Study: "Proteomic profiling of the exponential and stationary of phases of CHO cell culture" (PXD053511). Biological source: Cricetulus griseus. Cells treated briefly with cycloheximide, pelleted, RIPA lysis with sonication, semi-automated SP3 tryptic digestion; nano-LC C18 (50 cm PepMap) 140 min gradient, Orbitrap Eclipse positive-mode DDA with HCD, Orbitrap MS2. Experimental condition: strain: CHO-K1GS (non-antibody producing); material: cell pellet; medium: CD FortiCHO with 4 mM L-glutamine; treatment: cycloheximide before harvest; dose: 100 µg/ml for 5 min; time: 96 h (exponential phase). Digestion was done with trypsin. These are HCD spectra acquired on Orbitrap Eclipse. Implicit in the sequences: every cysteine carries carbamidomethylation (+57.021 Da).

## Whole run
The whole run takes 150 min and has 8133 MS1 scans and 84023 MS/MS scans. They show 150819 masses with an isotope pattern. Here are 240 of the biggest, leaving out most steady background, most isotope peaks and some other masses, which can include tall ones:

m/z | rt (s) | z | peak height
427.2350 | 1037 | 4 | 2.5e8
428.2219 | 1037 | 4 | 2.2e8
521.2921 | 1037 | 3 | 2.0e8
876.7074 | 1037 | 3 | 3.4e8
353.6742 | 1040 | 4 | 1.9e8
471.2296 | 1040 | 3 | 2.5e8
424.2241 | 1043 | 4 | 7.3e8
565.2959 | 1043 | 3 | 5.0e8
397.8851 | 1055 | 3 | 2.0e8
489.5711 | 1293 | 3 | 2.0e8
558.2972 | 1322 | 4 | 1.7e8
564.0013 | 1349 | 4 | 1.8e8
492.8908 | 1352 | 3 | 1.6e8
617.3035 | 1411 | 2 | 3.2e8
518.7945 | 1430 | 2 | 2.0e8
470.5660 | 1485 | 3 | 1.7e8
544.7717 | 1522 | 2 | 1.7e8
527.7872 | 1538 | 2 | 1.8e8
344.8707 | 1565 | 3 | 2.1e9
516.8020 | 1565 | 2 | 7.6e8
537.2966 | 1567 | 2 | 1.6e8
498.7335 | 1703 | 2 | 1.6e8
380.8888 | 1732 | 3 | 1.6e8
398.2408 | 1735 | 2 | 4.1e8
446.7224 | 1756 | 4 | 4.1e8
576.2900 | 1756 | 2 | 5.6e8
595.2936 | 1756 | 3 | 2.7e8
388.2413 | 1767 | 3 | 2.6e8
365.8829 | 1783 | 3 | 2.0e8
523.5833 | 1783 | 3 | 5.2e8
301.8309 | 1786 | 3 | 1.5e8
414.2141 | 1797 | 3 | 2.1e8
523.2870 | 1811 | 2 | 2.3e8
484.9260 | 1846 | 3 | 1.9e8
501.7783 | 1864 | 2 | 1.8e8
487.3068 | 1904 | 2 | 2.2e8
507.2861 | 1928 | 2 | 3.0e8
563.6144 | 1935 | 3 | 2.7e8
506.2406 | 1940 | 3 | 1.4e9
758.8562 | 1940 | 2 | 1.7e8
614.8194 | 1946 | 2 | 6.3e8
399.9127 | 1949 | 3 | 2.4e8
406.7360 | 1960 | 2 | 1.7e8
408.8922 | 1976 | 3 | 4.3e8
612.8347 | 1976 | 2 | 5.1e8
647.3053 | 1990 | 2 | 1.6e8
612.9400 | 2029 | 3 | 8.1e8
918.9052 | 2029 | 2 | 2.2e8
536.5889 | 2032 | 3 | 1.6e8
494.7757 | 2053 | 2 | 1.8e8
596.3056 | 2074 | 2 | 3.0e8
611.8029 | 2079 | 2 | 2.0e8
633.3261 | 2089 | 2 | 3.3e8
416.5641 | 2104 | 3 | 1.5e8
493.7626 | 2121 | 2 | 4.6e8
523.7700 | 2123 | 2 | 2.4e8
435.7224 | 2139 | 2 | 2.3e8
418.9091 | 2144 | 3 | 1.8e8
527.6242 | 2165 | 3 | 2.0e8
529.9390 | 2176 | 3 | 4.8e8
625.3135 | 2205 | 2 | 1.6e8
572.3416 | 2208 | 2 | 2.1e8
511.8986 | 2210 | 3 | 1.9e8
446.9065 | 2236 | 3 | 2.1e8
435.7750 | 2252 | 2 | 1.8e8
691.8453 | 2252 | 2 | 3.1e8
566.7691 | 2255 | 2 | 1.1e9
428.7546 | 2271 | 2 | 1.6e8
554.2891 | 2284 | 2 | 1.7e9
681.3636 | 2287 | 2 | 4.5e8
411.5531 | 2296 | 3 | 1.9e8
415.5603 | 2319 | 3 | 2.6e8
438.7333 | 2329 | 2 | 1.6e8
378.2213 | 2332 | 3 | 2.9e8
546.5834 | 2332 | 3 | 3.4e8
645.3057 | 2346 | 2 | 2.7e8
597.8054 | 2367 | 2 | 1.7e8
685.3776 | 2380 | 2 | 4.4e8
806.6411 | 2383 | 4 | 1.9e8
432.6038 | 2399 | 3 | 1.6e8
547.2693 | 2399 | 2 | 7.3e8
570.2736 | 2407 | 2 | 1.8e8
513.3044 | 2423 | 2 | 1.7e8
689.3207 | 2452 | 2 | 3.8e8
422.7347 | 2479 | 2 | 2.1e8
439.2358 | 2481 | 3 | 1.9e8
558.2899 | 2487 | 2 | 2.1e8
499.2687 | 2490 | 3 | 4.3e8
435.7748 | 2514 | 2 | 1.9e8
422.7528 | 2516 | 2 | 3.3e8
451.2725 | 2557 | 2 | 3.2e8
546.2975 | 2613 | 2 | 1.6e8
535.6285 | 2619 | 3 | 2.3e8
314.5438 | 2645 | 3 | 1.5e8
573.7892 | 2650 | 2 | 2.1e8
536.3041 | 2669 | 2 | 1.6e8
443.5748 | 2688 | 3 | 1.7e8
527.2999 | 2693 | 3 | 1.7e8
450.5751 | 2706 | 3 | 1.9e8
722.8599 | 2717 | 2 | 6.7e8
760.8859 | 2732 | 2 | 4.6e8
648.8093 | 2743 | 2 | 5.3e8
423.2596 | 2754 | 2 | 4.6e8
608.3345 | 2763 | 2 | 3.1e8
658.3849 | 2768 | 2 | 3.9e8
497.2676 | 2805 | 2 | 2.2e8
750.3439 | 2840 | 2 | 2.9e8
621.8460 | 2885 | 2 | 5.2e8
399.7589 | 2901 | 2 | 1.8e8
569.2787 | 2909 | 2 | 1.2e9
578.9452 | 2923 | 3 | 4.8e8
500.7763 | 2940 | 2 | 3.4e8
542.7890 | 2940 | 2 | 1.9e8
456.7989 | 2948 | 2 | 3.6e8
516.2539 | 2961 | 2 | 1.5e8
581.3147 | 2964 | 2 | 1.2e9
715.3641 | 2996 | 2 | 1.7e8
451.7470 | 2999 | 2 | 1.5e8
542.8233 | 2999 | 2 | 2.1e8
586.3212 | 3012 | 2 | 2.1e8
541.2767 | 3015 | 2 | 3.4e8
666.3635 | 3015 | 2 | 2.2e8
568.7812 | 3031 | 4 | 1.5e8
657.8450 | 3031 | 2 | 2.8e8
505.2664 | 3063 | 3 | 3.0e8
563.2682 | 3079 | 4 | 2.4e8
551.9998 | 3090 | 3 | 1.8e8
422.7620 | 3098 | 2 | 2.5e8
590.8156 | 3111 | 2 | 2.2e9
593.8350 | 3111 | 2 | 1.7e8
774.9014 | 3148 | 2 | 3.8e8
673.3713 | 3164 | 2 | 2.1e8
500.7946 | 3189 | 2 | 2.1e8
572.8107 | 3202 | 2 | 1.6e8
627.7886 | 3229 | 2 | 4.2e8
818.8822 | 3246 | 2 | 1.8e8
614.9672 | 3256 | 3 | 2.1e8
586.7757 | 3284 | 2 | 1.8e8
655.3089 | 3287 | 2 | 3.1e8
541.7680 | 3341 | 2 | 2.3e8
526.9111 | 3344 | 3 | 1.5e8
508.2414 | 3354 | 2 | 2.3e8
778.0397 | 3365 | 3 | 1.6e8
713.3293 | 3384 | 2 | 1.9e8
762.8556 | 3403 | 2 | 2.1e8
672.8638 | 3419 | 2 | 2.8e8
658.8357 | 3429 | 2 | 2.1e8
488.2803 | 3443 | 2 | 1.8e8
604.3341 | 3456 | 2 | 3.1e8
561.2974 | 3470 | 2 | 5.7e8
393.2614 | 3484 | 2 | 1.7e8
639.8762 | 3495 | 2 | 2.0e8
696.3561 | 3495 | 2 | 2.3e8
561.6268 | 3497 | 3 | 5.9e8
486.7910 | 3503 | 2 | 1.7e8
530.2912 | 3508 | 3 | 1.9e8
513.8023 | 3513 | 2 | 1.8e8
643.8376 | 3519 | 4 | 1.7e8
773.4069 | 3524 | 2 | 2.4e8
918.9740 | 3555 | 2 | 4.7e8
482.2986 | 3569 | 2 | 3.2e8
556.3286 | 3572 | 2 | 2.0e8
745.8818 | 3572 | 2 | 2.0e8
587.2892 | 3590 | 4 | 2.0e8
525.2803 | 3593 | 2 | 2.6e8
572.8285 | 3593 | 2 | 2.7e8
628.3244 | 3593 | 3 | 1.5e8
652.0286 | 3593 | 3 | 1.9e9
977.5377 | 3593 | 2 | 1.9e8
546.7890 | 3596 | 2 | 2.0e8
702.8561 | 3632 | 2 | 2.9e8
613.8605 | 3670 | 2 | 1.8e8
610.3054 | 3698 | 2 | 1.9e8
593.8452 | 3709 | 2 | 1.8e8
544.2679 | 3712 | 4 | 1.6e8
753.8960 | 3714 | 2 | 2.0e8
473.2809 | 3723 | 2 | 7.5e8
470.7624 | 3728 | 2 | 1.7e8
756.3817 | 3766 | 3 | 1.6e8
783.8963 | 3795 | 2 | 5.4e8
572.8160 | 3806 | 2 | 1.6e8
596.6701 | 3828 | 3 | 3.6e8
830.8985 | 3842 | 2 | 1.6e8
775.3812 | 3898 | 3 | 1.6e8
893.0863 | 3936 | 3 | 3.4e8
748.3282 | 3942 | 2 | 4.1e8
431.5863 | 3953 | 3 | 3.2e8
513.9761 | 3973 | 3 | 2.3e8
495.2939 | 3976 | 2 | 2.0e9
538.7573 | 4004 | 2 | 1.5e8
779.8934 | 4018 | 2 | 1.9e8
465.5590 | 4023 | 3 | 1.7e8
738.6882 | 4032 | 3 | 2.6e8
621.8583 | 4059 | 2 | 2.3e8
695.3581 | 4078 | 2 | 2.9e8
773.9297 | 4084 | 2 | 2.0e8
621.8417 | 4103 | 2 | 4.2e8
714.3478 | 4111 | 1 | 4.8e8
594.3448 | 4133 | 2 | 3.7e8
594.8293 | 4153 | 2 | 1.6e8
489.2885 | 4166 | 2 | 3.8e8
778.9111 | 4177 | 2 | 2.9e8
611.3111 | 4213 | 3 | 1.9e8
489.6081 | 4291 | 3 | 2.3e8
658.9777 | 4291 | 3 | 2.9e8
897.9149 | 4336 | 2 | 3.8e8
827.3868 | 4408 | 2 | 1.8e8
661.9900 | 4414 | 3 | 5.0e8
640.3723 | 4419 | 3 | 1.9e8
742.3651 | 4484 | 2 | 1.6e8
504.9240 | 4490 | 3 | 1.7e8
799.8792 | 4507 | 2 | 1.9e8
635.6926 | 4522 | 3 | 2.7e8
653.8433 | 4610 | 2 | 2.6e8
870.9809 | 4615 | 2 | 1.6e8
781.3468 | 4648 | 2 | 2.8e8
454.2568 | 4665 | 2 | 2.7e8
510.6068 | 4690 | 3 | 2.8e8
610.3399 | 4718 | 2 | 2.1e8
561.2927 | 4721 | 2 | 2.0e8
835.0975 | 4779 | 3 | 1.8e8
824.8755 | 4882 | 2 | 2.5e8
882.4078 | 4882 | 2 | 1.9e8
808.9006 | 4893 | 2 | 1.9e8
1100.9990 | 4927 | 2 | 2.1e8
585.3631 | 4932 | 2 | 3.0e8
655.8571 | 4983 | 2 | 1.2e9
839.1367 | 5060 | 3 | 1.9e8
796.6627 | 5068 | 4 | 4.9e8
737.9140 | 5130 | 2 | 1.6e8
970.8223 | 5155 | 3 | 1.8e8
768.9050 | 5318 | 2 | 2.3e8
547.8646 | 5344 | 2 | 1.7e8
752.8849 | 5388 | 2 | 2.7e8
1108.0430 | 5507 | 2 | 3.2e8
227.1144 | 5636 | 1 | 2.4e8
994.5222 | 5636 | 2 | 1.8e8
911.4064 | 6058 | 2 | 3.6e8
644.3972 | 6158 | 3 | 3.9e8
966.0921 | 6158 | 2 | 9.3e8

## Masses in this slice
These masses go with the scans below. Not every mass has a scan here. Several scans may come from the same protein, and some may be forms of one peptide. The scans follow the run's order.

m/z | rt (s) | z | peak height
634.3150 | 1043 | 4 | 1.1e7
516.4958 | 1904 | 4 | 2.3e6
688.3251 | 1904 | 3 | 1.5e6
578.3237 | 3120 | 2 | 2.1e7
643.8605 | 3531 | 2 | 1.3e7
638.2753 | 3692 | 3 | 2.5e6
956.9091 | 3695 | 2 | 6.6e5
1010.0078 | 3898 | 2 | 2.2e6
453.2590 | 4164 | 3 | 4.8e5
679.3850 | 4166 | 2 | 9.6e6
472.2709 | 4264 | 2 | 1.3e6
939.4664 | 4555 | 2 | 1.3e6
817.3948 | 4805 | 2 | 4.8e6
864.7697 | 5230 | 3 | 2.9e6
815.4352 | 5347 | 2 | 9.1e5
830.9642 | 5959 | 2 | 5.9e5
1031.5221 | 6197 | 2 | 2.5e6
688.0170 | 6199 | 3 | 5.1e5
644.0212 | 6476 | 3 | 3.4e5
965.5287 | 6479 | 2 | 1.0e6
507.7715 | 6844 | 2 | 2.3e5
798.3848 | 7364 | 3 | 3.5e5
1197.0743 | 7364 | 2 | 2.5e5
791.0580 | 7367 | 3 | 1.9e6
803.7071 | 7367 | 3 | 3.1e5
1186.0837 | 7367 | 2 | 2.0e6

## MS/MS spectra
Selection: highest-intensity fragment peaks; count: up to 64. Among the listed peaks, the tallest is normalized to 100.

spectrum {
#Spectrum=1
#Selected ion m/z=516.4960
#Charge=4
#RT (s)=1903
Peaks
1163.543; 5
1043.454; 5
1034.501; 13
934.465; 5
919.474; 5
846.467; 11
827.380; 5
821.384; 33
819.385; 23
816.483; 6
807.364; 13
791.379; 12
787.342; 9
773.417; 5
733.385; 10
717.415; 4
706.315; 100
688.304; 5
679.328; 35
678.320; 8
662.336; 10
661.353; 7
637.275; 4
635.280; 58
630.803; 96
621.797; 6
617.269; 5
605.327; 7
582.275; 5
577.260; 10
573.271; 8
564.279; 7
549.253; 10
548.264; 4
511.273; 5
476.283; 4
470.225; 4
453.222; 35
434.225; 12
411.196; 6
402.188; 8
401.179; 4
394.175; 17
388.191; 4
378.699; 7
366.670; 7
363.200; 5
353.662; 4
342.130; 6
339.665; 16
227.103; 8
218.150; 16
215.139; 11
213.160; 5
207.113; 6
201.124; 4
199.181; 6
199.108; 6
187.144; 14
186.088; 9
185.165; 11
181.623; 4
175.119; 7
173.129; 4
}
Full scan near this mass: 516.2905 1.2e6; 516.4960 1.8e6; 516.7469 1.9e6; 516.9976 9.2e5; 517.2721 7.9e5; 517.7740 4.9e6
Candidates:
#1 SFREDAPPEDKELDSEAK	very high, 99%
Source protein: Phosphatidate cytidylyltransferase (Cds2, A0A8C2MVR9)
Fragment matches: 199.108 (internal PE-CO) | 201.124 (y2-NH3) | 207.113 (a2) | 218.150 (y2) | 227.103 (internal PE) | 342.130 (internal PED) | 353.662 (b6^2) | 401.179 (internal RED) | 402.188 (b7^2) | 434.225 (y4) | 453.222 (y12^3) | 470.225 (internal PEDK) | 549.253 (y5) | 573.271 (y10-H2O^2) | 582.275 (y10^2) | 617.269 (b5-H2O) | 621.797 (y11-H2O^2) | 630.803 (y11^2) | 635.280 (b5) | 662.336 (y6) | 678.320 (a6) | 679.328 (y12^2) | 688.304 (b6-H2O) | 706.315 (b6) | 791.379 (y7) | 919.474 (y8) | 1034.501 (y9) | 1163.543 (y10)

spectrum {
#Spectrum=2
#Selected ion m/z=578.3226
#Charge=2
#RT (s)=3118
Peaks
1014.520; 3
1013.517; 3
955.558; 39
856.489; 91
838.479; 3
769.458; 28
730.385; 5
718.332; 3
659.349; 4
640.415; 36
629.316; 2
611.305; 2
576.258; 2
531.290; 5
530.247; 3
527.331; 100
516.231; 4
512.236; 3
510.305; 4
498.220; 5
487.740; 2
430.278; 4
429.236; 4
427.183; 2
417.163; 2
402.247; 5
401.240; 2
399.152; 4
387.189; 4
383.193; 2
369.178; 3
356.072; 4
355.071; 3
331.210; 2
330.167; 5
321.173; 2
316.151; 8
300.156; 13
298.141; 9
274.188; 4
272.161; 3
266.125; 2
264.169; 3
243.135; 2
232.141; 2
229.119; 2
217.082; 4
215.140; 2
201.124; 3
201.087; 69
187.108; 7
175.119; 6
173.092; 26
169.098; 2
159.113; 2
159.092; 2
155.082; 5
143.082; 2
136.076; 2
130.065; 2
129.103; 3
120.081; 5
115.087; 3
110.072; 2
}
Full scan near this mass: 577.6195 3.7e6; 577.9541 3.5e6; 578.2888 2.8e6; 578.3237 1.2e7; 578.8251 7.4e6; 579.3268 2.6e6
Candidates:
#1 AEVSELPGVVR	very high, 99%
Source protein: Glycine--tRNA ligase (Gars1, A0A9J7JZ26)
Fragment matches: 155.082 (internal PG) | 159.113 (internal VS-CO) | 169.098 (internal VS-H2O) | 173.092 (a2) | 175.119 (y1) | 187.108 (internal VS) | 201.087 (b2) | 201.124 (internal EV-CO) | 215.140 (internal EL-CO) | 217.082 (internal SE) | 229.119 (internal EV) | 243.135 (internal EL) | 264.169 (y5^2) | 272.161 (a3) | 274.188 (y2) | 298.141 (internal EVS-H2O) | 300.156 (b3) | 316.151 (internal EVS) | 330.167 (internal SEL) | 369.178 (b4-H2O) | 387.189 (b4) | 429.236 (internal VSEL) | 430.278 (y4) | 498.220 (b5-H2O) | 510.305 (y5-NH3) | 516.231 (b5) | 527.331 (y5) | 611.305 (b6-H2O) | 629.316 (b6) | 640.415 (y6) | 769.458 (y7) | 838.479 (y8-H2O) | 856.489 (y8) | 955.558 (y9)

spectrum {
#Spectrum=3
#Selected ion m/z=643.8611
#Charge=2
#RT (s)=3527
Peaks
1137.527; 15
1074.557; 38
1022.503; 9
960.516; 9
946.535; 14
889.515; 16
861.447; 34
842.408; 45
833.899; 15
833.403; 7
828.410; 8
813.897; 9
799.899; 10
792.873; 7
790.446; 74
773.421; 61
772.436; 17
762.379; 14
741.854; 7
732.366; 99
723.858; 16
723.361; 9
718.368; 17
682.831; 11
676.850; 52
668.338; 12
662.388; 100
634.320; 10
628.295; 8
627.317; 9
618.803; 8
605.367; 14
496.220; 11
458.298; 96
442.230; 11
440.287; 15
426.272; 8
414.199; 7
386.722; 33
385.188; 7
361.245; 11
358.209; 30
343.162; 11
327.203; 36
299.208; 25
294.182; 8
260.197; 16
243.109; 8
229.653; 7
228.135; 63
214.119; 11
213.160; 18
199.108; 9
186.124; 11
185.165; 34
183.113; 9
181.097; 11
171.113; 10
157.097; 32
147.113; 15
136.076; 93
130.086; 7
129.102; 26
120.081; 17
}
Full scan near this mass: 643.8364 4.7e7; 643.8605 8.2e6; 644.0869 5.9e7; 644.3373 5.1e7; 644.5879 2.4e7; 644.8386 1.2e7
Candidates:
#1 IVNVVQFEPNK	very high, 99%
Source protein: Glycine--tRNA ligase (Gars1, A0A9J7JZ26)
Fragment matches: 120.081 (imm. F) | 129.102 (y1-H2O) | 130.086 (y1-NH3) | 147.113 (y1) | 185.165 (a2) | 213.160 (b2) | 299.208 (a3) | 327.203 (b3) | 358.209 (y3) | 426.272 (b4) | 634.320 (y5) | 762.379 (y6) | 861.447 (y7) | 960.516 (y8) | 1074.557 (y9)
Probable second peptide in the scan: VGAVDADKHQSLGGQYGVQGFPTIK/4 at m/z 643.84, with 157.097 (b2) | 228.135 (b3) | 260.197 (y2) | 361.245 (y3) | 442.230 (b5) | 458.298 (y4) | 605.367 (y5) | 628.295 (b7) | 662.388 (y6) | 790.446 (y7) | 889.515 (y8) | 946.535 (y9)

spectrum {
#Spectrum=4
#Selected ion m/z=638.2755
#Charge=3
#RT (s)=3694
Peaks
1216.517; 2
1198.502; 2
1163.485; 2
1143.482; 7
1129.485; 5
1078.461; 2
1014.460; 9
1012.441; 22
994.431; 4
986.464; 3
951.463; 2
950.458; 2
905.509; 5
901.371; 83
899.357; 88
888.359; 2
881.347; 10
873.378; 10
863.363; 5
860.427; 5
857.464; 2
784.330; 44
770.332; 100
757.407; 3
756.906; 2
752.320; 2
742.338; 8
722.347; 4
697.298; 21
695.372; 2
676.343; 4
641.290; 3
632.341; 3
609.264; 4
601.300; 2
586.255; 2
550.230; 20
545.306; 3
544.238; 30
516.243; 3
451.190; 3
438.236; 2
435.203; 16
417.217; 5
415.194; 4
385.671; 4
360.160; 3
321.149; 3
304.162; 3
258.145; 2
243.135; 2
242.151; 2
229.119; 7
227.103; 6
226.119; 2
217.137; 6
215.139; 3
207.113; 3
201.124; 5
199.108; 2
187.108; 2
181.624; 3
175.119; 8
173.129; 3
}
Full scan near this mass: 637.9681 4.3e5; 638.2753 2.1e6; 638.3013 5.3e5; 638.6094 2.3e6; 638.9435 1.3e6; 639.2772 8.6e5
Candidates:
#1 REEEPEMIDSFDMER	very high, 99%
Source protein: Mitochondrial ribosomal protein L55 (A0A8C2MNJ9)
Fragment matches: 175.119 (y1) | 199.108 (internal EP-CO) | 201.124 (internal ID-CO) | 227.103 (internal EP) | 229.119 (internal ID) | 304.162 (y2) | 321.149 (b5^2) | 360.160 (internal MID) | 385.671 (b6^2) | 415.194 (b3) | 435.203 (y3) | 451.190 (b7^2) | 516.243 (a4) | 544.238 (b4) | 550.230 (y4) | 586.255 (internal PEMID) | 641.290 (b5) | 697.298 (y5) | 742.338 (a6) | 752.320 (b6-H2O) | 770.332 (b6) | 784.330 (y6) | 873.378 (a7) | 881.347 (y7-H2O) | 899.357 (y7) | 901.371 (b7) | 986.464 (a8) | 994.431 (y8-H2O) | 1012.441 (y8) | 1014.460 (b8) | 1129.485 (b9) | 1143.482 (y9) | 1198.502 (b10-H2O) | 1216.517 (b10)

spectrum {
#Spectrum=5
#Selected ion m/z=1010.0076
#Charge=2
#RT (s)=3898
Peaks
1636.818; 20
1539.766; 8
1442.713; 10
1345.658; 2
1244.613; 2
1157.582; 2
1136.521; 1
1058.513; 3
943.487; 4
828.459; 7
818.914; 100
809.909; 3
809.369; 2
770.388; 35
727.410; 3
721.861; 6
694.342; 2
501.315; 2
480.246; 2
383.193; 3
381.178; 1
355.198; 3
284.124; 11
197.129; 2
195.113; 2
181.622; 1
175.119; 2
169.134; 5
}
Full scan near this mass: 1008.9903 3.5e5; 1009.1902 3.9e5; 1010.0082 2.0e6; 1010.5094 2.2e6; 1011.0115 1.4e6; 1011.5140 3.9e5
Candidates:
#1 ADPVPPPTSVDDTPEVLNR	very high, 99%
Source protein: Phosphatidate cytidylyltransferase (Cds2, A0A8C2MVR9)
Fragment matches: 169.134 (internal PV-CO) | 175.119 (y1) | 195.113 (internal PP) | 197.129 (internal PV) | 284.124 (b3) | 355.198 (a4) | 383.193 (b4) | 480.246 (b5) | 501.315 (y4) | 721.861 (y13^2) | 727.410 (y6) | 770.388 (y14^2) | 809.909 (y15-H2O^2) | 818.914 (y15^2) | 828.459 (y7) | 943.487 (y8) | 1058.513 (y9) | 1157.582 (y10) | 1244.613 (y11) | 1345.658 (y12) | 1442.713 (y13) | 1539.766 (y14) | 1636.818 (y15)

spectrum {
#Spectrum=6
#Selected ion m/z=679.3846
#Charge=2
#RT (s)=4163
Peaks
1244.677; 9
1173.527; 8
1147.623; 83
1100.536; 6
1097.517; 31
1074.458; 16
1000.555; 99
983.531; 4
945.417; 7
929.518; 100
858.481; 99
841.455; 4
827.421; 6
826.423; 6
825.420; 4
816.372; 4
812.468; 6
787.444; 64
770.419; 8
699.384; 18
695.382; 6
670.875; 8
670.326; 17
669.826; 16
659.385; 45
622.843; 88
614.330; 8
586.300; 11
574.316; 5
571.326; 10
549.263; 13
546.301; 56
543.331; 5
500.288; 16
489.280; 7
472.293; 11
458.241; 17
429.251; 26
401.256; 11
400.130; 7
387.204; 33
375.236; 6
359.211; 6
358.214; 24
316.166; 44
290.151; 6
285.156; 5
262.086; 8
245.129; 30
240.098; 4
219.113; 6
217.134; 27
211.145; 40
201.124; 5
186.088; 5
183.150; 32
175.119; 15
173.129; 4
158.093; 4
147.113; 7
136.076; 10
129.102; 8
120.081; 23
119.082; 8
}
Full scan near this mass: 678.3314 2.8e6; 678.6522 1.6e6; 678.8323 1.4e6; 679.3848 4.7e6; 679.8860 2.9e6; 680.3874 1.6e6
Candidates:
#1 LPFAAAQIGNSIR	very high, 99%
Source protein: a variant or close relative of Glycine--tRNA ligase (Gars1, A0A9J7JZ26)
Fragment matches: 120.081 (imm. F) | 158.093 (y1-NH3) | 173.129 (internal SI-CO) | 175.119 (y1) | 183.150 (a2) | 201.124 (internal SI) | 211.145 (b2) | 217.134 (internal PF-CO) | 219.113 (internal FA) | 245.129 (internal PF) | 285.156 (internal IGN) | 290.151 (internal FAA) | 316.166 (internal PFA) | 358.214 (b3) | 375.236 (y3) | 387.204 (internal PFAA) | 401.256 (a4) | 429.251 (b4) | 458.241 (internal PFAAA) | 472.293 (a5) | 489.280 (y4) | 500.288 (b5) | 543.331 (a6) | 546.301 (y5) | 571.326 (b6) | 574.316 (y11^2) | 586.300 (internal PFAAAQ) | 614.330 (y12-NH3^2) | 622.843 (y12^2) | 659.385 (y6) | 670.875 (precursor-NH3^2) | 699.384 (b7) | 770.419 (y7-NH3) | 787.444 (y7) | 812.468 (b8) | 841.455 (y8-NH3) | 858.481 (y8) | 929.518 (y9) | 983.531 (b10) | 1000.555 (y10) | 1147.623 (y11) | 1244.677 (y12)

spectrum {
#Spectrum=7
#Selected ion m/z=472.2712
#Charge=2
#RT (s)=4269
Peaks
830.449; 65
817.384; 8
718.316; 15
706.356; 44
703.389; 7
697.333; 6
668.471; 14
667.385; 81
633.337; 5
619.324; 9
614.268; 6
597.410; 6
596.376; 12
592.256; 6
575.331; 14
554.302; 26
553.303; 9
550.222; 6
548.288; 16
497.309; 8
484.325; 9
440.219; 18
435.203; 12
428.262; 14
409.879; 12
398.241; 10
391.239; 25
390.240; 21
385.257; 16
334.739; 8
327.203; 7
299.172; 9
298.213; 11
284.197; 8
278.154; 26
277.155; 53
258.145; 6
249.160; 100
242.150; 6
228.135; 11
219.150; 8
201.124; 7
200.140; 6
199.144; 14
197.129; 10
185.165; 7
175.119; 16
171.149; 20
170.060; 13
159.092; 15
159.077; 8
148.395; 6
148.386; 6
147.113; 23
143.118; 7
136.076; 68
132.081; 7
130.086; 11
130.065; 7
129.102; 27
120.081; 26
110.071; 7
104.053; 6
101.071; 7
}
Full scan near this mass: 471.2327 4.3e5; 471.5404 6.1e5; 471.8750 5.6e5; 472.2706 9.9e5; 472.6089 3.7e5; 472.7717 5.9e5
Candidates:
#1 IYLYLMK	very high, 99%
Source protein: Glycine--tRNA ligase (Gars1, A0A9J7JZ26)
Fragment matches: 104.053 (imm. M) | 129.102 (y1-H2O) | 130.086 (y1-NH3) | 136.076 (imm. Y) | 147.113 (y1) | 249.160 (a2) | 277.155 (b2) | 278.154 (y2) | 390.240 (b3) | 391.239 (y3) | 440.219 (internal YLY) | 553.303 (b4) | 554.302 (y4) | 667.385 (y5) | 830.449 (y6)

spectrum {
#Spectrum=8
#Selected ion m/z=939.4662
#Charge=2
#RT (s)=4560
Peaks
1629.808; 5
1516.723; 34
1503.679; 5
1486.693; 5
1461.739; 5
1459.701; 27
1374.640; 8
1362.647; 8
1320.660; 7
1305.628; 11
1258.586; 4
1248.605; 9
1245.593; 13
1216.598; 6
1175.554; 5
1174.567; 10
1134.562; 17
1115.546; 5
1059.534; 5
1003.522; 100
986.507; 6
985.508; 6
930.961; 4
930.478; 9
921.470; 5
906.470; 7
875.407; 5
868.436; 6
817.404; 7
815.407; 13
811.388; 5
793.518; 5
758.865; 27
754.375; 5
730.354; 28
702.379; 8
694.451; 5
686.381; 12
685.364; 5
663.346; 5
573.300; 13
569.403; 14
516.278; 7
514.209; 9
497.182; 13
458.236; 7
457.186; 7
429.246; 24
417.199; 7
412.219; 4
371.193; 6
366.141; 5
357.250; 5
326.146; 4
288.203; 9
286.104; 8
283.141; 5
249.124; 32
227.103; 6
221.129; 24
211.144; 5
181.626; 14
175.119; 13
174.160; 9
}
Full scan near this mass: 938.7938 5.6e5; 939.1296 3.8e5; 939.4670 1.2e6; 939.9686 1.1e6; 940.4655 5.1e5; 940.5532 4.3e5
Candidates:
#1 TFIGPGGNMPGYLRPETA	very high, 99%
Source protein: Glycine--tRNA ligase (Gars1, A0A9J7JZ26)
Fragment matches: 221.129 (a2) | 227.103 (internal PE) | 249.124 (b2) | 326.146 (internal PGGN) | 417.199 (y4) | 457.186 (internal PGGNM) | 516.278 (b5) | 573.300 (b6) | 686.381 (y6) | 730.354 (y14^2) | 758.865 (y15^2) | 815.407 (y16^2) | 875.407 (b9) | 906.470 (y8) | 930.961 (precursor-NH3^2) | 985.508 (y9-H2O) | 986.507 (y9-H2O M+1) | 1003.522 (y9) | 1134.562 (y10) | 1248.605 (y11) | 1305.628 (b13) | 1362.647 (y13) | 1459.701 (y14) | 1461.739 (b14) | 1516.723 (y15) | 1629.808 (y16)

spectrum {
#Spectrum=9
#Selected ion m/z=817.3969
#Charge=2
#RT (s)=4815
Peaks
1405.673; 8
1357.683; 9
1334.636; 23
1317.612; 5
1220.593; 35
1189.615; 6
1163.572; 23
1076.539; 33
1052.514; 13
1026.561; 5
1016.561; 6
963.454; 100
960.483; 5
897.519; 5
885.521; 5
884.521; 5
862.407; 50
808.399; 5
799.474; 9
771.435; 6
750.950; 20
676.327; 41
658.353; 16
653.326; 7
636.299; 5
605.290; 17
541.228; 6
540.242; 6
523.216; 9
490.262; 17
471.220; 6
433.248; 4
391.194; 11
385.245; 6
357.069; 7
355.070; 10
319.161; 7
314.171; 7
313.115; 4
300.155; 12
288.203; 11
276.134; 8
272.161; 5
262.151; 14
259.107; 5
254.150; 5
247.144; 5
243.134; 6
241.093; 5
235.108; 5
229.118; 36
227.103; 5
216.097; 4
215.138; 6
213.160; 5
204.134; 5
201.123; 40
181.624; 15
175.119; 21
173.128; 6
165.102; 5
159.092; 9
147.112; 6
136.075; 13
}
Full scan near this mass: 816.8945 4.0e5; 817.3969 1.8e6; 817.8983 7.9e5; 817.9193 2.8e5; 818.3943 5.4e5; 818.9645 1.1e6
Candidates:
#1 DLANGSITWADVESR	very high, 99%
Source protein: Glycine--tRNA ligase (Gars1, A0A9J7JZ26)
Fragment matches: 159.092 (imm. W) | 175.119 (y1) | 201.123 (a2) | 215.138 (internal IT) | 229.118 (b2) | 241.093 (internal NGS-H2O) | 259.107 (internal NGS) | 262.151 (y2) | 272.161 (a3) | 300.155 (b3) | 391.194 (y3) | 471.220 (b5) | 490.262 (y4) | 540.242 (b6-H2O) | 541.228 (b6-NH3) | 605.290 (y5) | 653.326 (b7-H2O) | 676.327 (y6) | 862.407 (y7) | 963.454 (y8) | 1076.539 (y9) | 1163.572 (y10) | 1220.593 (y11) | 1317.612 (y12-NH3) | 1334.636 (y12) | 1405.673 (y13)

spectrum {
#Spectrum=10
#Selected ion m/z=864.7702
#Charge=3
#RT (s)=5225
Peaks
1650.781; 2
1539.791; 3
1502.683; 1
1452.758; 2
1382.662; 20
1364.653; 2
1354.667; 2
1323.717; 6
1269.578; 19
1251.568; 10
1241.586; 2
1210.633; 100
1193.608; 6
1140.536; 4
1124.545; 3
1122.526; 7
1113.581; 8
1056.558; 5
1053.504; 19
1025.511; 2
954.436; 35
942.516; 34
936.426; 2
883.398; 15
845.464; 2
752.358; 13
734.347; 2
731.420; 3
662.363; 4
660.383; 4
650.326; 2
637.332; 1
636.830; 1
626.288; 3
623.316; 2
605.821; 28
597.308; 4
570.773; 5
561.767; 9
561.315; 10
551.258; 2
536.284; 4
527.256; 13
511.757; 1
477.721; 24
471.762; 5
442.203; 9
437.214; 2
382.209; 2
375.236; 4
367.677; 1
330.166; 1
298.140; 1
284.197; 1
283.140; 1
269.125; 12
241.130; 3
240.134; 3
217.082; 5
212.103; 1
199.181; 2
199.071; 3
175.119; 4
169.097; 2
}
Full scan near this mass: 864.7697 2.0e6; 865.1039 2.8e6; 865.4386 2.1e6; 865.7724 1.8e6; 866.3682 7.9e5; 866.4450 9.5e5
Candidates:
#1 HGLEVSEMAVSELPGNPNAVWTVR	very high, 99%
Source protein: Splicing factor 3B subunit 3 (Sf3b3, G3HAF4)
Fragment matches: 175.119 (y1) | 199.071 (internal SE-H2O) | 212.103 (internal NP) | 217.082 (internal SE) | 269.125 (internal PGN) | 283.140 (internal PNA) | 330.166 (internal SEL) | 367.677 (b7-H2O^2) | 375.236 (y3) | 382.209 (internal LPGN) | 437.214 (b4) | 442.203 (b8^2) | 471.762 (y8^2) | 477.721 (b9^2) | 527.256 (b10^2) | 536.284 (b5) | 551.258 (internal PGNPNA) | 561.315 (y4) | 561.767 (b11-H2O^2) | 570.773 (b11^2) | 597.308 (y11-NH3^2) | 605.821 (y11^2) | 623.316 (b6) | 626.288 (b12-H2O^2) | 660.383 (y5) | 662.363 (y12^2) | 731.420 (y6) | 734.347 (b7-H2O) | 752.358 (b7) | 845.464 (y7) | 883.398 (b8) | 936.426 (b9-H2O) | 942.516 (y8) | 954.436 (b9) | 1025.511 (a10) | 1053.504 (b10) | 1056.558 (y9) | 1113.581 (y10) | 1122.526 (b11-H2O) | 1140.536 (b11) | 1193.608 (y11-NH3) | 1210.633 (y11) | 1241.586 (a12) | 1251.568 (b12-H2O) | 1269.578 (b12) | 1323.717 (y12) | 1354.667 (a13) | 1364.653 (b13-H2O) | 1382.662 (b13) | 1452.758 (y13) | 1539.791 (y14) | 1650.781 (b16)

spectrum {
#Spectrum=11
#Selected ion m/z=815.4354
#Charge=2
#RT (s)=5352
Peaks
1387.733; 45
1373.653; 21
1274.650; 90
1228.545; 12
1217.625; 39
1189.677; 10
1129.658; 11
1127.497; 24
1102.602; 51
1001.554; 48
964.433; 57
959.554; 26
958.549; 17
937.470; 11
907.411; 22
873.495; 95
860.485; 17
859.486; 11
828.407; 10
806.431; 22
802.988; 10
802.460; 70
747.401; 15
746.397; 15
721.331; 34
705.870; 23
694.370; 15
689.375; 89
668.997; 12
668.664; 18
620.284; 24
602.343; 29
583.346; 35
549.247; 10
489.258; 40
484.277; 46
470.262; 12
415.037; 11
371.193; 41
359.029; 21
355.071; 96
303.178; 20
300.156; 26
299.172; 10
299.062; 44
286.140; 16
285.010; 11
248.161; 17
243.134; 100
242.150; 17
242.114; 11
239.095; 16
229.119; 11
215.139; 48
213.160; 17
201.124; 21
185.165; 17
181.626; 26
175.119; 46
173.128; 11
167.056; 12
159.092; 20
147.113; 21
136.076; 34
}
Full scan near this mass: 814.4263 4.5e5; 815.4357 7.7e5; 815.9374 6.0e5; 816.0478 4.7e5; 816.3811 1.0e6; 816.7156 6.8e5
Candidates:
#1 LELGDTQALSLWQR	very high, 99%
Source protein: Probable arginine--tRNA ligase, mitochondrial (Rars2, A0A8C2MVU1)
Fragment matches: 159.092 (imm. W) | 173.128 (internal LS-CO) | 175.119 (y1) | 201.124 (internal LS) | 215.139 (a2) | 243.134 (b2) | 286.140 (internal LGD) | 300.156 (internal ELG) | 303.178 (y2) | 489.258 (y3) | 602.343 (y4) | 689.375 (y5) | 694.370 (y12^2) | 802.460 (y6) | 806.431 (precursor-H2O^2) | 828.407 (b8) | 873.495 (y7) | 1001.554 (y8) | 1102.602 (y9) | 1217.625 (y10) | 1274.650 (y11) | 1387.733 (y12)
Probable second peptide in the scan: LVTSPCCIVTSTYGWTANMER/3 at m/z 816.05, with 213.160 (b2) | 549.247 (y4) | 620.284 (y5) | 721.331 (y6) | 907.411 (y7) | 964.433 (y8) | 1127.497 (y9) | 1228.545 (y10)

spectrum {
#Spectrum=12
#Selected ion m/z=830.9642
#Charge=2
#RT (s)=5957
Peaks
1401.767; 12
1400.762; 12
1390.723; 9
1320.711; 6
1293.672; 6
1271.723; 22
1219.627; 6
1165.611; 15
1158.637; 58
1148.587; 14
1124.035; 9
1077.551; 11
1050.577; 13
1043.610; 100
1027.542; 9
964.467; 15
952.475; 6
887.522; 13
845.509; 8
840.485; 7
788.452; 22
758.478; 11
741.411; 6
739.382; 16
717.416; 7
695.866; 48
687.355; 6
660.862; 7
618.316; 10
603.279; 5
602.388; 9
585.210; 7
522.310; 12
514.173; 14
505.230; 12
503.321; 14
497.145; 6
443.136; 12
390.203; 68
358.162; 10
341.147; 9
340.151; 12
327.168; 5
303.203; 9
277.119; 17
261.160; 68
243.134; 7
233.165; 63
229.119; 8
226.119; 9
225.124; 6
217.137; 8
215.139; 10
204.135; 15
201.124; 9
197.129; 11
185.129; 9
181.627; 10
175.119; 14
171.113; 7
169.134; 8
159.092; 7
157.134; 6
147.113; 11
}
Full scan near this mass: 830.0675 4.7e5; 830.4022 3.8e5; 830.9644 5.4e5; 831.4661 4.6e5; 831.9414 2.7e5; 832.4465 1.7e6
Candidates:
#1 LFEIDPTSGVVSLVGK	very high, 99%
Source protein: Protocadherin 7 (LOC100769505, A0A8C2MGH1)
Fragment matches: 147.113 (y1) | 201.124 (internal SL) | 204.135 (y2) | 215.139 (internal EI-CO) | 225.124 (internal EI-H2O) | 229.119 (internal ID) | 233.165 (a2) | 243.134 (internal EI) | 261.160 (b2) | 277.119 (internal FE) | 303.203 (y3) | 340.151 (internal EID-H2O) | 358.162 (internal EID) | 390.203 (b3) | 503.321 (y5) | 505.230 (internal FEID) | 522.310 (y11^2) | 602.388 (y6) | 618.316 (b5) | 758.478 (y8) | 845.509 (y9) | 1043.610 (y11) | 1158.637 (y12) | 1271.723 (y13) | 1400.762 (y14) | 1401.767 (y14 M+1)
Probable second peptide in the scan: ALSPQDYVATVADALK/2 at m/z 831.44, with 185.129 (b2) | 717.416 (y7) | 788.452 (y8) | 887.522 (y9) | 1165.611 (y11) | 1293.672 (y12) | 1390.723 (y13)

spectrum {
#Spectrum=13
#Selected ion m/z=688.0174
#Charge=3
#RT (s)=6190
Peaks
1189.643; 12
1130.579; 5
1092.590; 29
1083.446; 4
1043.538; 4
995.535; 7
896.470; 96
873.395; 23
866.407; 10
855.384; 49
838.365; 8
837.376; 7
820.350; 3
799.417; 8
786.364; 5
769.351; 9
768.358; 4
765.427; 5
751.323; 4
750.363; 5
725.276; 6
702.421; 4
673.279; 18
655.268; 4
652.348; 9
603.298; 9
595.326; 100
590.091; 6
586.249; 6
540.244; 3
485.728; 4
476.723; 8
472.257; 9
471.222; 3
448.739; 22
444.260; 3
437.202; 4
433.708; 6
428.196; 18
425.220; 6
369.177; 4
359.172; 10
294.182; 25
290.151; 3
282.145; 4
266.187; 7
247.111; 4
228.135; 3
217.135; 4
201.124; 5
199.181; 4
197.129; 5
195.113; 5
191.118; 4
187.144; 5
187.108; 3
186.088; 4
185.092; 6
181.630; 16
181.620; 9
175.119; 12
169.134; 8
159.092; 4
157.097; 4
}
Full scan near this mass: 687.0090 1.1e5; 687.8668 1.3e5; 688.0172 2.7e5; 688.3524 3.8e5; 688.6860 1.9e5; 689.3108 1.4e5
Candidates:
#1 SPTTGNDLSPPVPFNLMFK	very high, 99%
Source protein: Glycine--tRNA ligase (Gars1, A0A9J7JZ26)
Fragment matches: 157.097 (a2) | 169.134 (internal PV-CO) | 185.092 (b2) | 195.113 (internal PP) | 197.129 (internal PV) | 201.124 (internal LS) | 228.135 (internal NL) | 282.145 (internal SPP) | 294.182 (y2) | 359.172 (internal PFN) | 369.177 (b4-H2O) | 425.220 (y3) | 448.739 (y7^2) | 471.222 (internal PTTGN) | 472.257 (internal PFNL) | 540.244 (b6-H2O) | 586.249 (internal PTTGND) | 595.326 (y10^2) | 603.298 (internal PFNLM) | 652.348 (y5) | 655.268 (b7-H2O) | 673.279 (b7) | 750.363 (internal PFNLMF) | 768.358 (b8-H2O) | 786.364 (b8) | 799.417 (y6) | 855.384 (b9-H2O) | 873.395 (b9) | 896.470 (y7) | 995.535 (y8) | 1092.590 (y9) | 1189.643 (y10)

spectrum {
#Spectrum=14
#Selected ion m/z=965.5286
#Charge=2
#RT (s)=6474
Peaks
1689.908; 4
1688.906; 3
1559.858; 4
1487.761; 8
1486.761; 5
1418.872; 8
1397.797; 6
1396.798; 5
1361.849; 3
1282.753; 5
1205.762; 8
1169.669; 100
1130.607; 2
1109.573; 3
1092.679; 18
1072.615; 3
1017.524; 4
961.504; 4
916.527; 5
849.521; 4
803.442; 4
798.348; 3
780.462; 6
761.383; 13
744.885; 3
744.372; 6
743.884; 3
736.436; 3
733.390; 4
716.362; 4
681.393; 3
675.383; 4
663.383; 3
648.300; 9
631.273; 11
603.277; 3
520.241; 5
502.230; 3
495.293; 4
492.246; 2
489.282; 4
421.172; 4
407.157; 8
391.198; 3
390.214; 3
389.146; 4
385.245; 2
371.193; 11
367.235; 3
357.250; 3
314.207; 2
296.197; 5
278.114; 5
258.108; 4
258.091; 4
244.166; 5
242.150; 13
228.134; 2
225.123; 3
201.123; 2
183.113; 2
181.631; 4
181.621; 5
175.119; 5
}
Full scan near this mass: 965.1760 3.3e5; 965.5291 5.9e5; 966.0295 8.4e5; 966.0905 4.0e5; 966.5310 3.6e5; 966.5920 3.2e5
Candidates:
#1 LQEYNIPGVIQSVVGWK	very high, 99%
Source protein: Phosphatidate cytidylyltransferase (Cds2, A0A8C2MVR9)
Fragment matches: 225.123 (b2-NH3) | 228.134 (internal NI) | 242.150 (b2) | 258.108 (internal QE) | 278.114 (internal YN) | 367.235 (internal IPGV) | 371.193 (b3) | 389.146 (internal EYN-H2O) | 390.214 (y3) | 391.198 (internal YNI) | 407.157 (internal EYN) | 421.172 (internal QEY) | 489.282 (y4) | 495.293 (internal PGVIQ) | 520.241 (internal EYNI) | 631.273 (b5-NH3) | 648.300 (b5) | 675.383 (y6) | 733.390 (a6) | 761.383 (b6) | 803.442 (y7) | 916.527 (y8) | 1072.615 (y10) | 1169.669 (y11) | 1282.753 (y12) | 1396.798 (y13) | 1397.797 (y13 M+1) | 1559.858 (y14) | 1688.906 (y15) | 1689.908 (y15 M+1)
Probable second peptide in the scan: VTIAQGGVLPNIQAVLLPK/2 at m/z 966.09, with 201.123 (b2) | 244.166 (y2) | 314.207 (b3) | 357.250 (y3) | 385.245 (b4) | 1092.679 (y10) | 1205.762 (y11) | 1361.849 (y13) | 1418.872 (y14)

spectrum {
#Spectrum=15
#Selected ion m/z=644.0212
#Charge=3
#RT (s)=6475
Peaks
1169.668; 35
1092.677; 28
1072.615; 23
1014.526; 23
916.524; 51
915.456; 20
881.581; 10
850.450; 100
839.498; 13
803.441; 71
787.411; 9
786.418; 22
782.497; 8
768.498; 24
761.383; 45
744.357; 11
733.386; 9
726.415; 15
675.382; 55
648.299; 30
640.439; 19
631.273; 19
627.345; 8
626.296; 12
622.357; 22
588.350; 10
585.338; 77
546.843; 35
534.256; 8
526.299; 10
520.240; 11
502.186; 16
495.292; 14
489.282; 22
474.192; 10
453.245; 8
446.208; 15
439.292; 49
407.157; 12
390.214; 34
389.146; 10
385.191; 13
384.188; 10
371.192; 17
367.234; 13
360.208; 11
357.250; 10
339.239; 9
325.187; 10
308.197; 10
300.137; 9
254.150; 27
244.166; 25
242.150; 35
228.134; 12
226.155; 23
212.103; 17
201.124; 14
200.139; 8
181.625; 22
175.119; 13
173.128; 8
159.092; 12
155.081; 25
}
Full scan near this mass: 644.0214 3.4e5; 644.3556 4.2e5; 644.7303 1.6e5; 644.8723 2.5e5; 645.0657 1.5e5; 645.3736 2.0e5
The same neutral mass as scan 14, at another charge and at about the same time. Recurring here: scan 14's b6, y3, y4, y6, y7, y8, y10 and y11.
Candidates:
#1 LQEYNIPGVIQSVVGWK	very high, 99%
Source protein: Phosphatidate cytidylyltransferase (Cds2, A0A8C2MVR9)
Fragment matches: 155.081 (internal PG) | 159.092 (imm. W) | 200.139 (internal NI-CO) | 228.134 (internal NI) | 242.150 (b2) | 254.150 (internal PGV) | 325.187 (internal NIP) | 367.234 (internal IPGV) | 371.192 (b3) | 389.146 (internal EYN-H2O) | 390.214 (y3) | 407.157 (internal EYN) | 489.282 (y4) | 495.292 (internal PGVIQ) | 520.240 (internal EYNI) | 534.256 (b4) | 585.338 (y11^2) | 588.350 (y5) | 631.273 (b5-NH3) | 648.299 (b5) | 675.382 (y6) | 733.386 (a6) | 744.357 (b6-NH3) | 761.383 (b6) | 786.418 (y7-NH3) | 803.441 (y7) | 915.456 (b8) | 916.524 (y8) | 1014.526 (b9) | 1072.615 (y10) | 1169.668 (y11)
Probable second peptide in the scan: VTIAQGGVLPNIQAVLLPK/3 at m/z 644.40, with 201.124 (b2) | 244.166 (y2) | 357.250 (y3) | 627.345 (b7) | 640.439 (y6) | 726.415 (b8) | 768.498 (y7) | 839.498 (b9) | 881.581 (y8) | 1092.677 (y10)

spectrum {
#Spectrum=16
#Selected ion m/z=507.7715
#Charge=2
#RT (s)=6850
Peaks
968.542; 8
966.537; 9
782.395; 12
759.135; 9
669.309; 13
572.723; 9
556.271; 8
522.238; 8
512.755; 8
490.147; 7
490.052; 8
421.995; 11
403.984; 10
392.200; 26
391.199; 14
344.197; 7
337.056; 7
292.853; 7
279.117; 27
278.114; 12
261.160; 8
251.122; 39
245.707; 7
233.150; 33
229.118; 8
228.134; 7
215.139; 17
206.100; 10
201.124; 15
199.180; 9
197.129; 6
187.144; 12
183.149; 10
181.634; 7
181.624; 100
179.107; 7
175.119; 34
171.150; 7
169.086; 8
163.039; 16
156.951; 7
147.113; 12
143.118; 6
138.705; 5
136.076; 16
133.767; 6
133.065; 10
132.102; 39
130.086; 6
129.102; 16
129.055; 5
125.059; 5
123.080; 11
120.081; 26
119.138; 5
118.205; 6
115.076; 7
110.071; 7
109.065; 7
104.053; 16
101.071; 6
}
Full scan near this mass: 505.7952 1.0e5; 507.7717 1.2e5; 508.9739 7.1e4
Candidates:
#1 MFLYNLTL	very high, 98%
Source protein: Splicing factor 3B subunit 3 (Sf3b3, G3HAF4)
Fragment matches: 104.053 (imm. M) | 120.081 (imm. F) | 132.102 (y1) | 136.076 (imm. Y) | 215.139 (y2-H2O) | 233.150 (y2) | 251.122 (a2) | 279.117 (b2) | 391.199 (internal LYN) | 392.200 (b3) | 669.309 (b5) | 782.395 (b6)

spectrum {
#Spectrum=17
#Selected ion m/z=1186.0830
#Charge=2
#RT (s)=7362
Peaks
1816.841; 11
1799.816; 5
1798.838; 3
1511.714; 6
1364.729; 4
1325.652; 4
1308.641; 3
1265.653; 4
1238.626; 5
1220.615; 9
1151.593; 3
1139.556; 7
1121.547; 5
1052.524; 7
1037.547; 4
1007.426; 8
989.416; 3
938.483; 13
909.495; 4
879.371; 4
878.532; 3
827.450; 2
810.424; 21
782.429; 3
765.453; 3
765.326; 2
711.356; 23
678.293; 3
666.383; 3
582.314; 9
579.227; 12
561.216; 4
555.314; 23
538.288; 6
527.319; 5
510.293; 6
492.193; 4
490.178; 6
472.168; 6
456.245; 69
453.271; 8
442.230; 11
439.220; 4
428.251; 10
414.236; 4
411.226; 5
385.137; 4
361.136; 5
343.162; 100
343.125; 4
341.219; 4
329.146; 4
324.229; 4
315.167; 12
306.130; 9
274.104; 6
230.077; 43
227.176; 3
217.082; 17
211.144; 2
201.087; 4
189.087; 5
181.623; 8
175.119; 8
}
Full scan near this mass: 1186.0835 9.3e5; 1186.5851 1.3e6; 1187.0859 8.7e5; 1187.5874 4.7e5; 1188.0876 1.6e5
Candidates:
#1 DNLIVPILEEEVQNSVSGESEA	very high, 99%
Source protein: 10 kDa heat shock protein, mitochondrial (LOC100773141, A0A9J7JDU9)
Fragment matches: 189.087 (internal ES-CO) | 201.087 (y2-H2O) | 211.144 (internal PI) | 217.082 (internal ES) | 227.176 (internal LI) | 230.077 (b2) | 274.104 (internal SGE) | 306.130 (y3) | 315.167 (a3) | 324.229 (internal PIL) | 341.219 (internal NLI) | 343.162 (b3) | 361.136 (internal SGES) | 428.251 (a4) | 439.220 (b4-NH3) | 453.271 (internal PILE) | 456.245 (b4) | 492.193 (y5) | 527.319 (a5) | 538.288 (b5-NH3) | 555.314 (b5) | 561.216 (y6-H2O) | 579.227 (y6) | 582.314 (internal PILEE) | 678.293 (y7) | 711.356 (internal PILEEE) | 765.326 (y8) | 765.453 (b7) | 878.532 (b8) | 879.371 (y9) | 989.416 (y10-H2O) | 1007.426 (y10) | 1265.653 (b11) | 1364.729 (b12) | 1798.838 (y17-H2O) | 1799.816 (y17-NH3) | 1816.841 (y17)

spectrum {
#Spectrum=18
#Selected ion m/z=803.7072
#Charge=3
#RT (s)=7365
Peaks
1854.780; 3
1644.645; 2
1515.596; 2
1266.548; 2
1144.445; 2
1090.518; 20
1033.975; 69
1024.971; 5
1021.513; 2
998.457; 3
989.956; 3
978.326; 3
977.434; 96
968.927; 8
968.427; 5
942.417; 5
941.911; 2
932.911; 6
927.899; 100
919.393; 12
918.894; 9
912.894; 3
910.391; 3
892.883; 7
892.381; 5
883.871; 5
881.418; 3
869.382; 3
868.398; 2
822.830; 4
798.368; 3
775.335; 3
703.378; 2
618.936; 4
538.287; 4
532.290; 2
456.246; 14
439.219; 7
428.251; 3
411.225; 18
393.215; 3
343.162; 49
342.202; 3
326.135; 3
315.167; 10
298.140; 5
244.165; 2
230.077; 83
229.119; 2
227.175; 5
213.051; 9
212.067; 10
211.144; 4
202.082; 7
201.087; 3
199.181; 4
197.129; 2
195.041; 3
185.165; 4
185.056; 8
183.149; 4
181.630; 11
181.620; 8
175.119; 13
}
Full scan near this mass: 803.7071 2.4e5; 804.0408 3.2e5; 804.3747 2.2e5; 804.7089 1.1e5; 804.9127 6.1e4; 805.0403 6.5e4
Candidates:
#1 DNLIVPILEEEVQNSVSGESEA with a calcium ion in place of two protons (+37.947 Da) (unlocalised)	low, 40%
Source protein: 10 kDa heat shock protein, mitochondrial (LOC100773141, A0A9J7JDU9), if the peptide is right
Fragment matches: 201.087 (y2-H2O) | 202.082 (a2) | 212.067 (b2-H2O) | 213.051 (b2-NH3) | 230.077 (b2) | 315.167 (a3) | 326.135 (b3-NH3) | 343.162 (b3) | 428.251 (a4) | 439.219 (b4-NH3) | 456.246 (b4) | 538.287 (b5-NH3) | 1144.445 (y11) | 1644.645 (y15) | 1854.780 (y17)

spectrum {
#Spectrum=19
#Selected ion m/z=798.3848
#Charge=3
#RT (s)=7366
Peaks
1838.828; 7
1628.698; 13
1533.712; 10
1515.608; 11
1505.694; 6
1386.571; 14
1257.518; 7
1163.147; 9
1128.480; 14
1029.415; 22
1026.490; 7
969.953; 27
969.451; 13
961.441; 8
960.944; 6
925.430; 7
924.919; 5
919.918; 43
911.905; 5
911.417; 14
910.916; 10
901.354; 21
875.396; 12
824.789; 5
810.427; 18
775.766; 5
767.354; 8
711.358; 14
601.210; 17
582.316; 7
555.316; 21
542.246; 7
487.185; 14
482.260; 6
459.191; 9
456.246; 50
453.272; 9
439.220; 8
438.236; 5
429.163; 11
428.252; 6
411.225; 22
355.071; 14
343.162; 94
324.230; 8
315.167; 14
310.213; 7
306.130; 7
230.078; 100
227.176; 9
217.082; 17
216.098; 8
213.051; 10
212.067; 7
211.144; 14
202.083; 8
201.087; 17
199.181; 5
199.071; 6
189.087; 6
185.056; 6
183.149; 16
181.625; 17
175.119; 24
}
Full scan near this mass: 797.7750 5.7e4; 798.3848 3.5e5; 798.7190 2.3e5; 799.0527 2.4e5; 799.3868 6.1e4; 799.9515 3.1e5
Compared with scan 17, the neutral mass is about 21.98 Da heavier. The peaks in common include scan 17's b2, b3, b4, b5 and y3. Shifted by that mass: that scan's y6 to 601.210, y9 to 901.354, y10 to 1029.415, y17 to 1838.828.
Candidates:
#1 DNLIVPILEEEVQNSVSGESEA with a sodium ion in place of a proton (+21.982 Da) (unlocalised)	high, 90%
Source protein: 10 kDa heat shock protein, mitochondrial (LOC100773141, A0A9J7JDU9)
Fragment matches: 183.149 (internal PI-CO) | 189.087 (internal SE-CO) | 199.071 (internal SE-H2O) | 199.181 (internal LI-CO) | 201.087 (y2-H2O) | 202.083 (a2) | 211.144 (internal PI) | 212.067 (b2-H2O) | 213.051 (b2-NH3) | 217.082 (internal SE) | 227.176 (internal LI) | 230.078 (b2) | 306.130 (y3) | 310.213 (internal IVP) | 315.167 (a3) | 324.230 (internal PIL) | 343.162 (b3) | 428.252 (a4) | 438.236 (b4-H2O) | 439.220 (b4-NH3) | 453.272 (internal PILE) | 456.246 (b4) | 555.316 (b5) | 582.316 (internal PILEE) | 601.210 (y6) | 711.358 (internal PILEEE) | 901.354 (y9) | 1029.415 (y10) | 1128.480 (y11) | 1257.518 (y12) | 1386.571 (y13) | 1515.608 (y14) | 1628.698 (y15) | 1838.828 (y17)

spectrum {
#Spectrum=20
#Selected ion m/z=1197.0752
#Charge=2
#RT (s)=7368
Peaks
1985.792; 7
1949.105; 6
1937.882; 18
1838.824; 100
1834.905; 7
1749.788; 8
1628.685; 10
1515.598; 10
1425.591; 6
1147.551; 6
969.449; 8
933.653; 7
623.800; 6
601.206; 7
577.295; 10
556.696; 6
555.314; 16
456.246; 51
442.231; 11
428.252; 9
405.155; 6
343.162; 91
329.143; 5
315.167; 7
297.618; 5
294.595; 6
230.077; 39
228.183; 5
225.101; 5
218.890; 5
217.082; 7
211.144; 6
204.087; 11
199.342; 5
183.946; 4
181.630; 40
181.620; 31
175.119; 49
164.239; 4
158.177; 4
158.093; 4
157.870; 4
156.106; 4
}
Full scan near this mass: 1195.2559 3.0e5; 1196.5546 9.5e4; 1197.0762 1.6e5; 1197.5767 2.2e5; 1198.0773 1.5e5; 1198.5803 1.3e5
Candidates:
#1 DNLIVPILEEEVQNSVSGESEA + a sodium ion in place of a proton (+21.982 Da) (site open)	low, 40%
Source protein: 10 kDa heat shock protein, mitochondrial (LOC100773141, A0A9J7JDU9), if the peptide is right
Fragment matches: 211.144 (internal PI) | 217.082 (internal SE) | 230.077 (b2) | 315.167 (a3) | 343.162 (b3) | 428.252 (a4) | 456.246 (b4) | 555.314 (b5) | 601.206 (y6) | 1515.598 (y14) | 1628.685 (y15) | 1838.824 (y17) | 1937.882 (y18)

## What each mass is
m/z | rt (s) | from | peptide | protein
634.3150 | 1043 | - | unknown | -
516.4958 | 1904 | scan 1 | SFREDAPPEDKELDSEAK | Cds2
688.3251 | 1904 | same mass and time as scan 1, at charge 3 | SFREDAPPEDKELDSEAK | Cds2
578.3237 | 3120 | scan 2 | AEVSELPGVVR | Gars1
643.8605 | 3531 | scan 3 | IVNVVQFEPNK | Gars1
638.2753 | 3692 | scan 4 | REEEPEMIDSFDMER | Mitochondrial ribosomal protein L55 (A0A8C2MNJ9)
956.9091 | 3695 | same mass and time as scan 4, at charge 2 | REEEPEMIDSFDMER | Mitochondrial ribosomal protein L55 (A0A8C2MNJ9)
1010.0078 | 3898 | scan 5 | ADPVPPPTSVDDTPEVLNR | Cds2
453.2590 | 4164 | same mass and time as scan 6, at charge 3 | LPFAAAQIGNSIR | a variant or close relative of Gars1
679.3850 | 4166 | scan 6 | LPFAAAQIGNSIR | a variant or close relative of Gars1
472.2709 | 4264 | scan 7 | IYLYLMK | Gars1
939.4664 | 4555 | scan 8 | TFIGPGGNMPGYLRPETA | Gars1
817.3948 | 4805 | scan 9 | DLANGSITWADVESR | Gars1
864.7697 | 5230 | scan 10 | HGLEVSEMAVSELPGNPNAVWTVR | Sf3b3
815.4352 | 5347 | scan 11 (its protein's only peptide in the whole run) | LELGDTQALSLWQR | Rars2 (rests on one peptide)
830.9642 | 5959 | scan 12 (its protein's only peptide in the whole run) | LFEIDPTSGVVSLVGK | Protocadherin 7 (A0A8C2MGH1) (rests on one peptide)
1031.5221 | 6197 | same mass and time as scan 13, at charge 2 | SPTTGNDLSPPVPFNLMFK | Gars1
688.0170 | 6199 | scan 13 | SPTTGNDLSPPVPFNLMFK | Gars1
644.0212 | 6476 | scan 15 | LQEYNIPGVIQSVVGWK | Cds2
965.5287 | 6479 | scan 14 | LQEYNIPGVIQSVVGWK | Cds2
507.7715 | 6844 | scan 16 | MFLYNLTL | Sf3b3
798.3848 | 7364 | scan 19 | DNLIVPILEEEVQNSVSGESEA, carrying a sodium ion in place of a proton (+21.982 Da) at an undetermined site | 10 kDa heat shock protein, mitochondrial (A0A9J7JDU9)
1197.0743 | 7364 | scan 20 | DNLIVPILEEEVQNSVSGESEA plus a sodium ion in place of a proton (+21.982 Da), site not determined (only a guess) | 10 kDa heat shock protein, mitochondrial (A0A9J7JDU9), if the peptide is right
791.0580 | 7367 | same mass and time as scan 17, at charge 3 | DNLIVPILEEEVQNSVSGESEA | 10 kDa heat shock protein, mitochondrial (A0A9J7JDU9)
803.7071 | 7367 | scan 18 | DNLIVPILEEEVQNSVSGESEA, carrying a calcium ion in place of two protons (+37.947 Da) at an undetermined site (only a guess) | 10 kDa heat shock protein, mitochondrial (A0A9J7JDU9), if the peptide is right
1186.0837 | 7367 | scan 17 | DNLIVPILEEEVQNSVSGESEA | 10 kDa heat shock protein, mitochondrial (A0A9J7JDU9)

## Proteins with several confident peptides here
- Scans 1, 5, 14 and 15: 3 peptides of Phosphatidate cytidylyltransferase (Cds2, A0A8C2MVR9). These scans cover residues 8-25, 38-56 and 311-327 of its 444 residues.
- Scans 2, 3, 6, 7, 8, 9 and 13: 7 peptides of Glycine--tRNA ligase (Gars1, A0A9J7JZ26) or of its close relatives.
- Scans 10 and 16: 2 peptides of Splicing factor 3B subunit 3 (Sf3b3, G3HAF4). These scans cover residues 1-8 and 440-463 of its 1217 residues.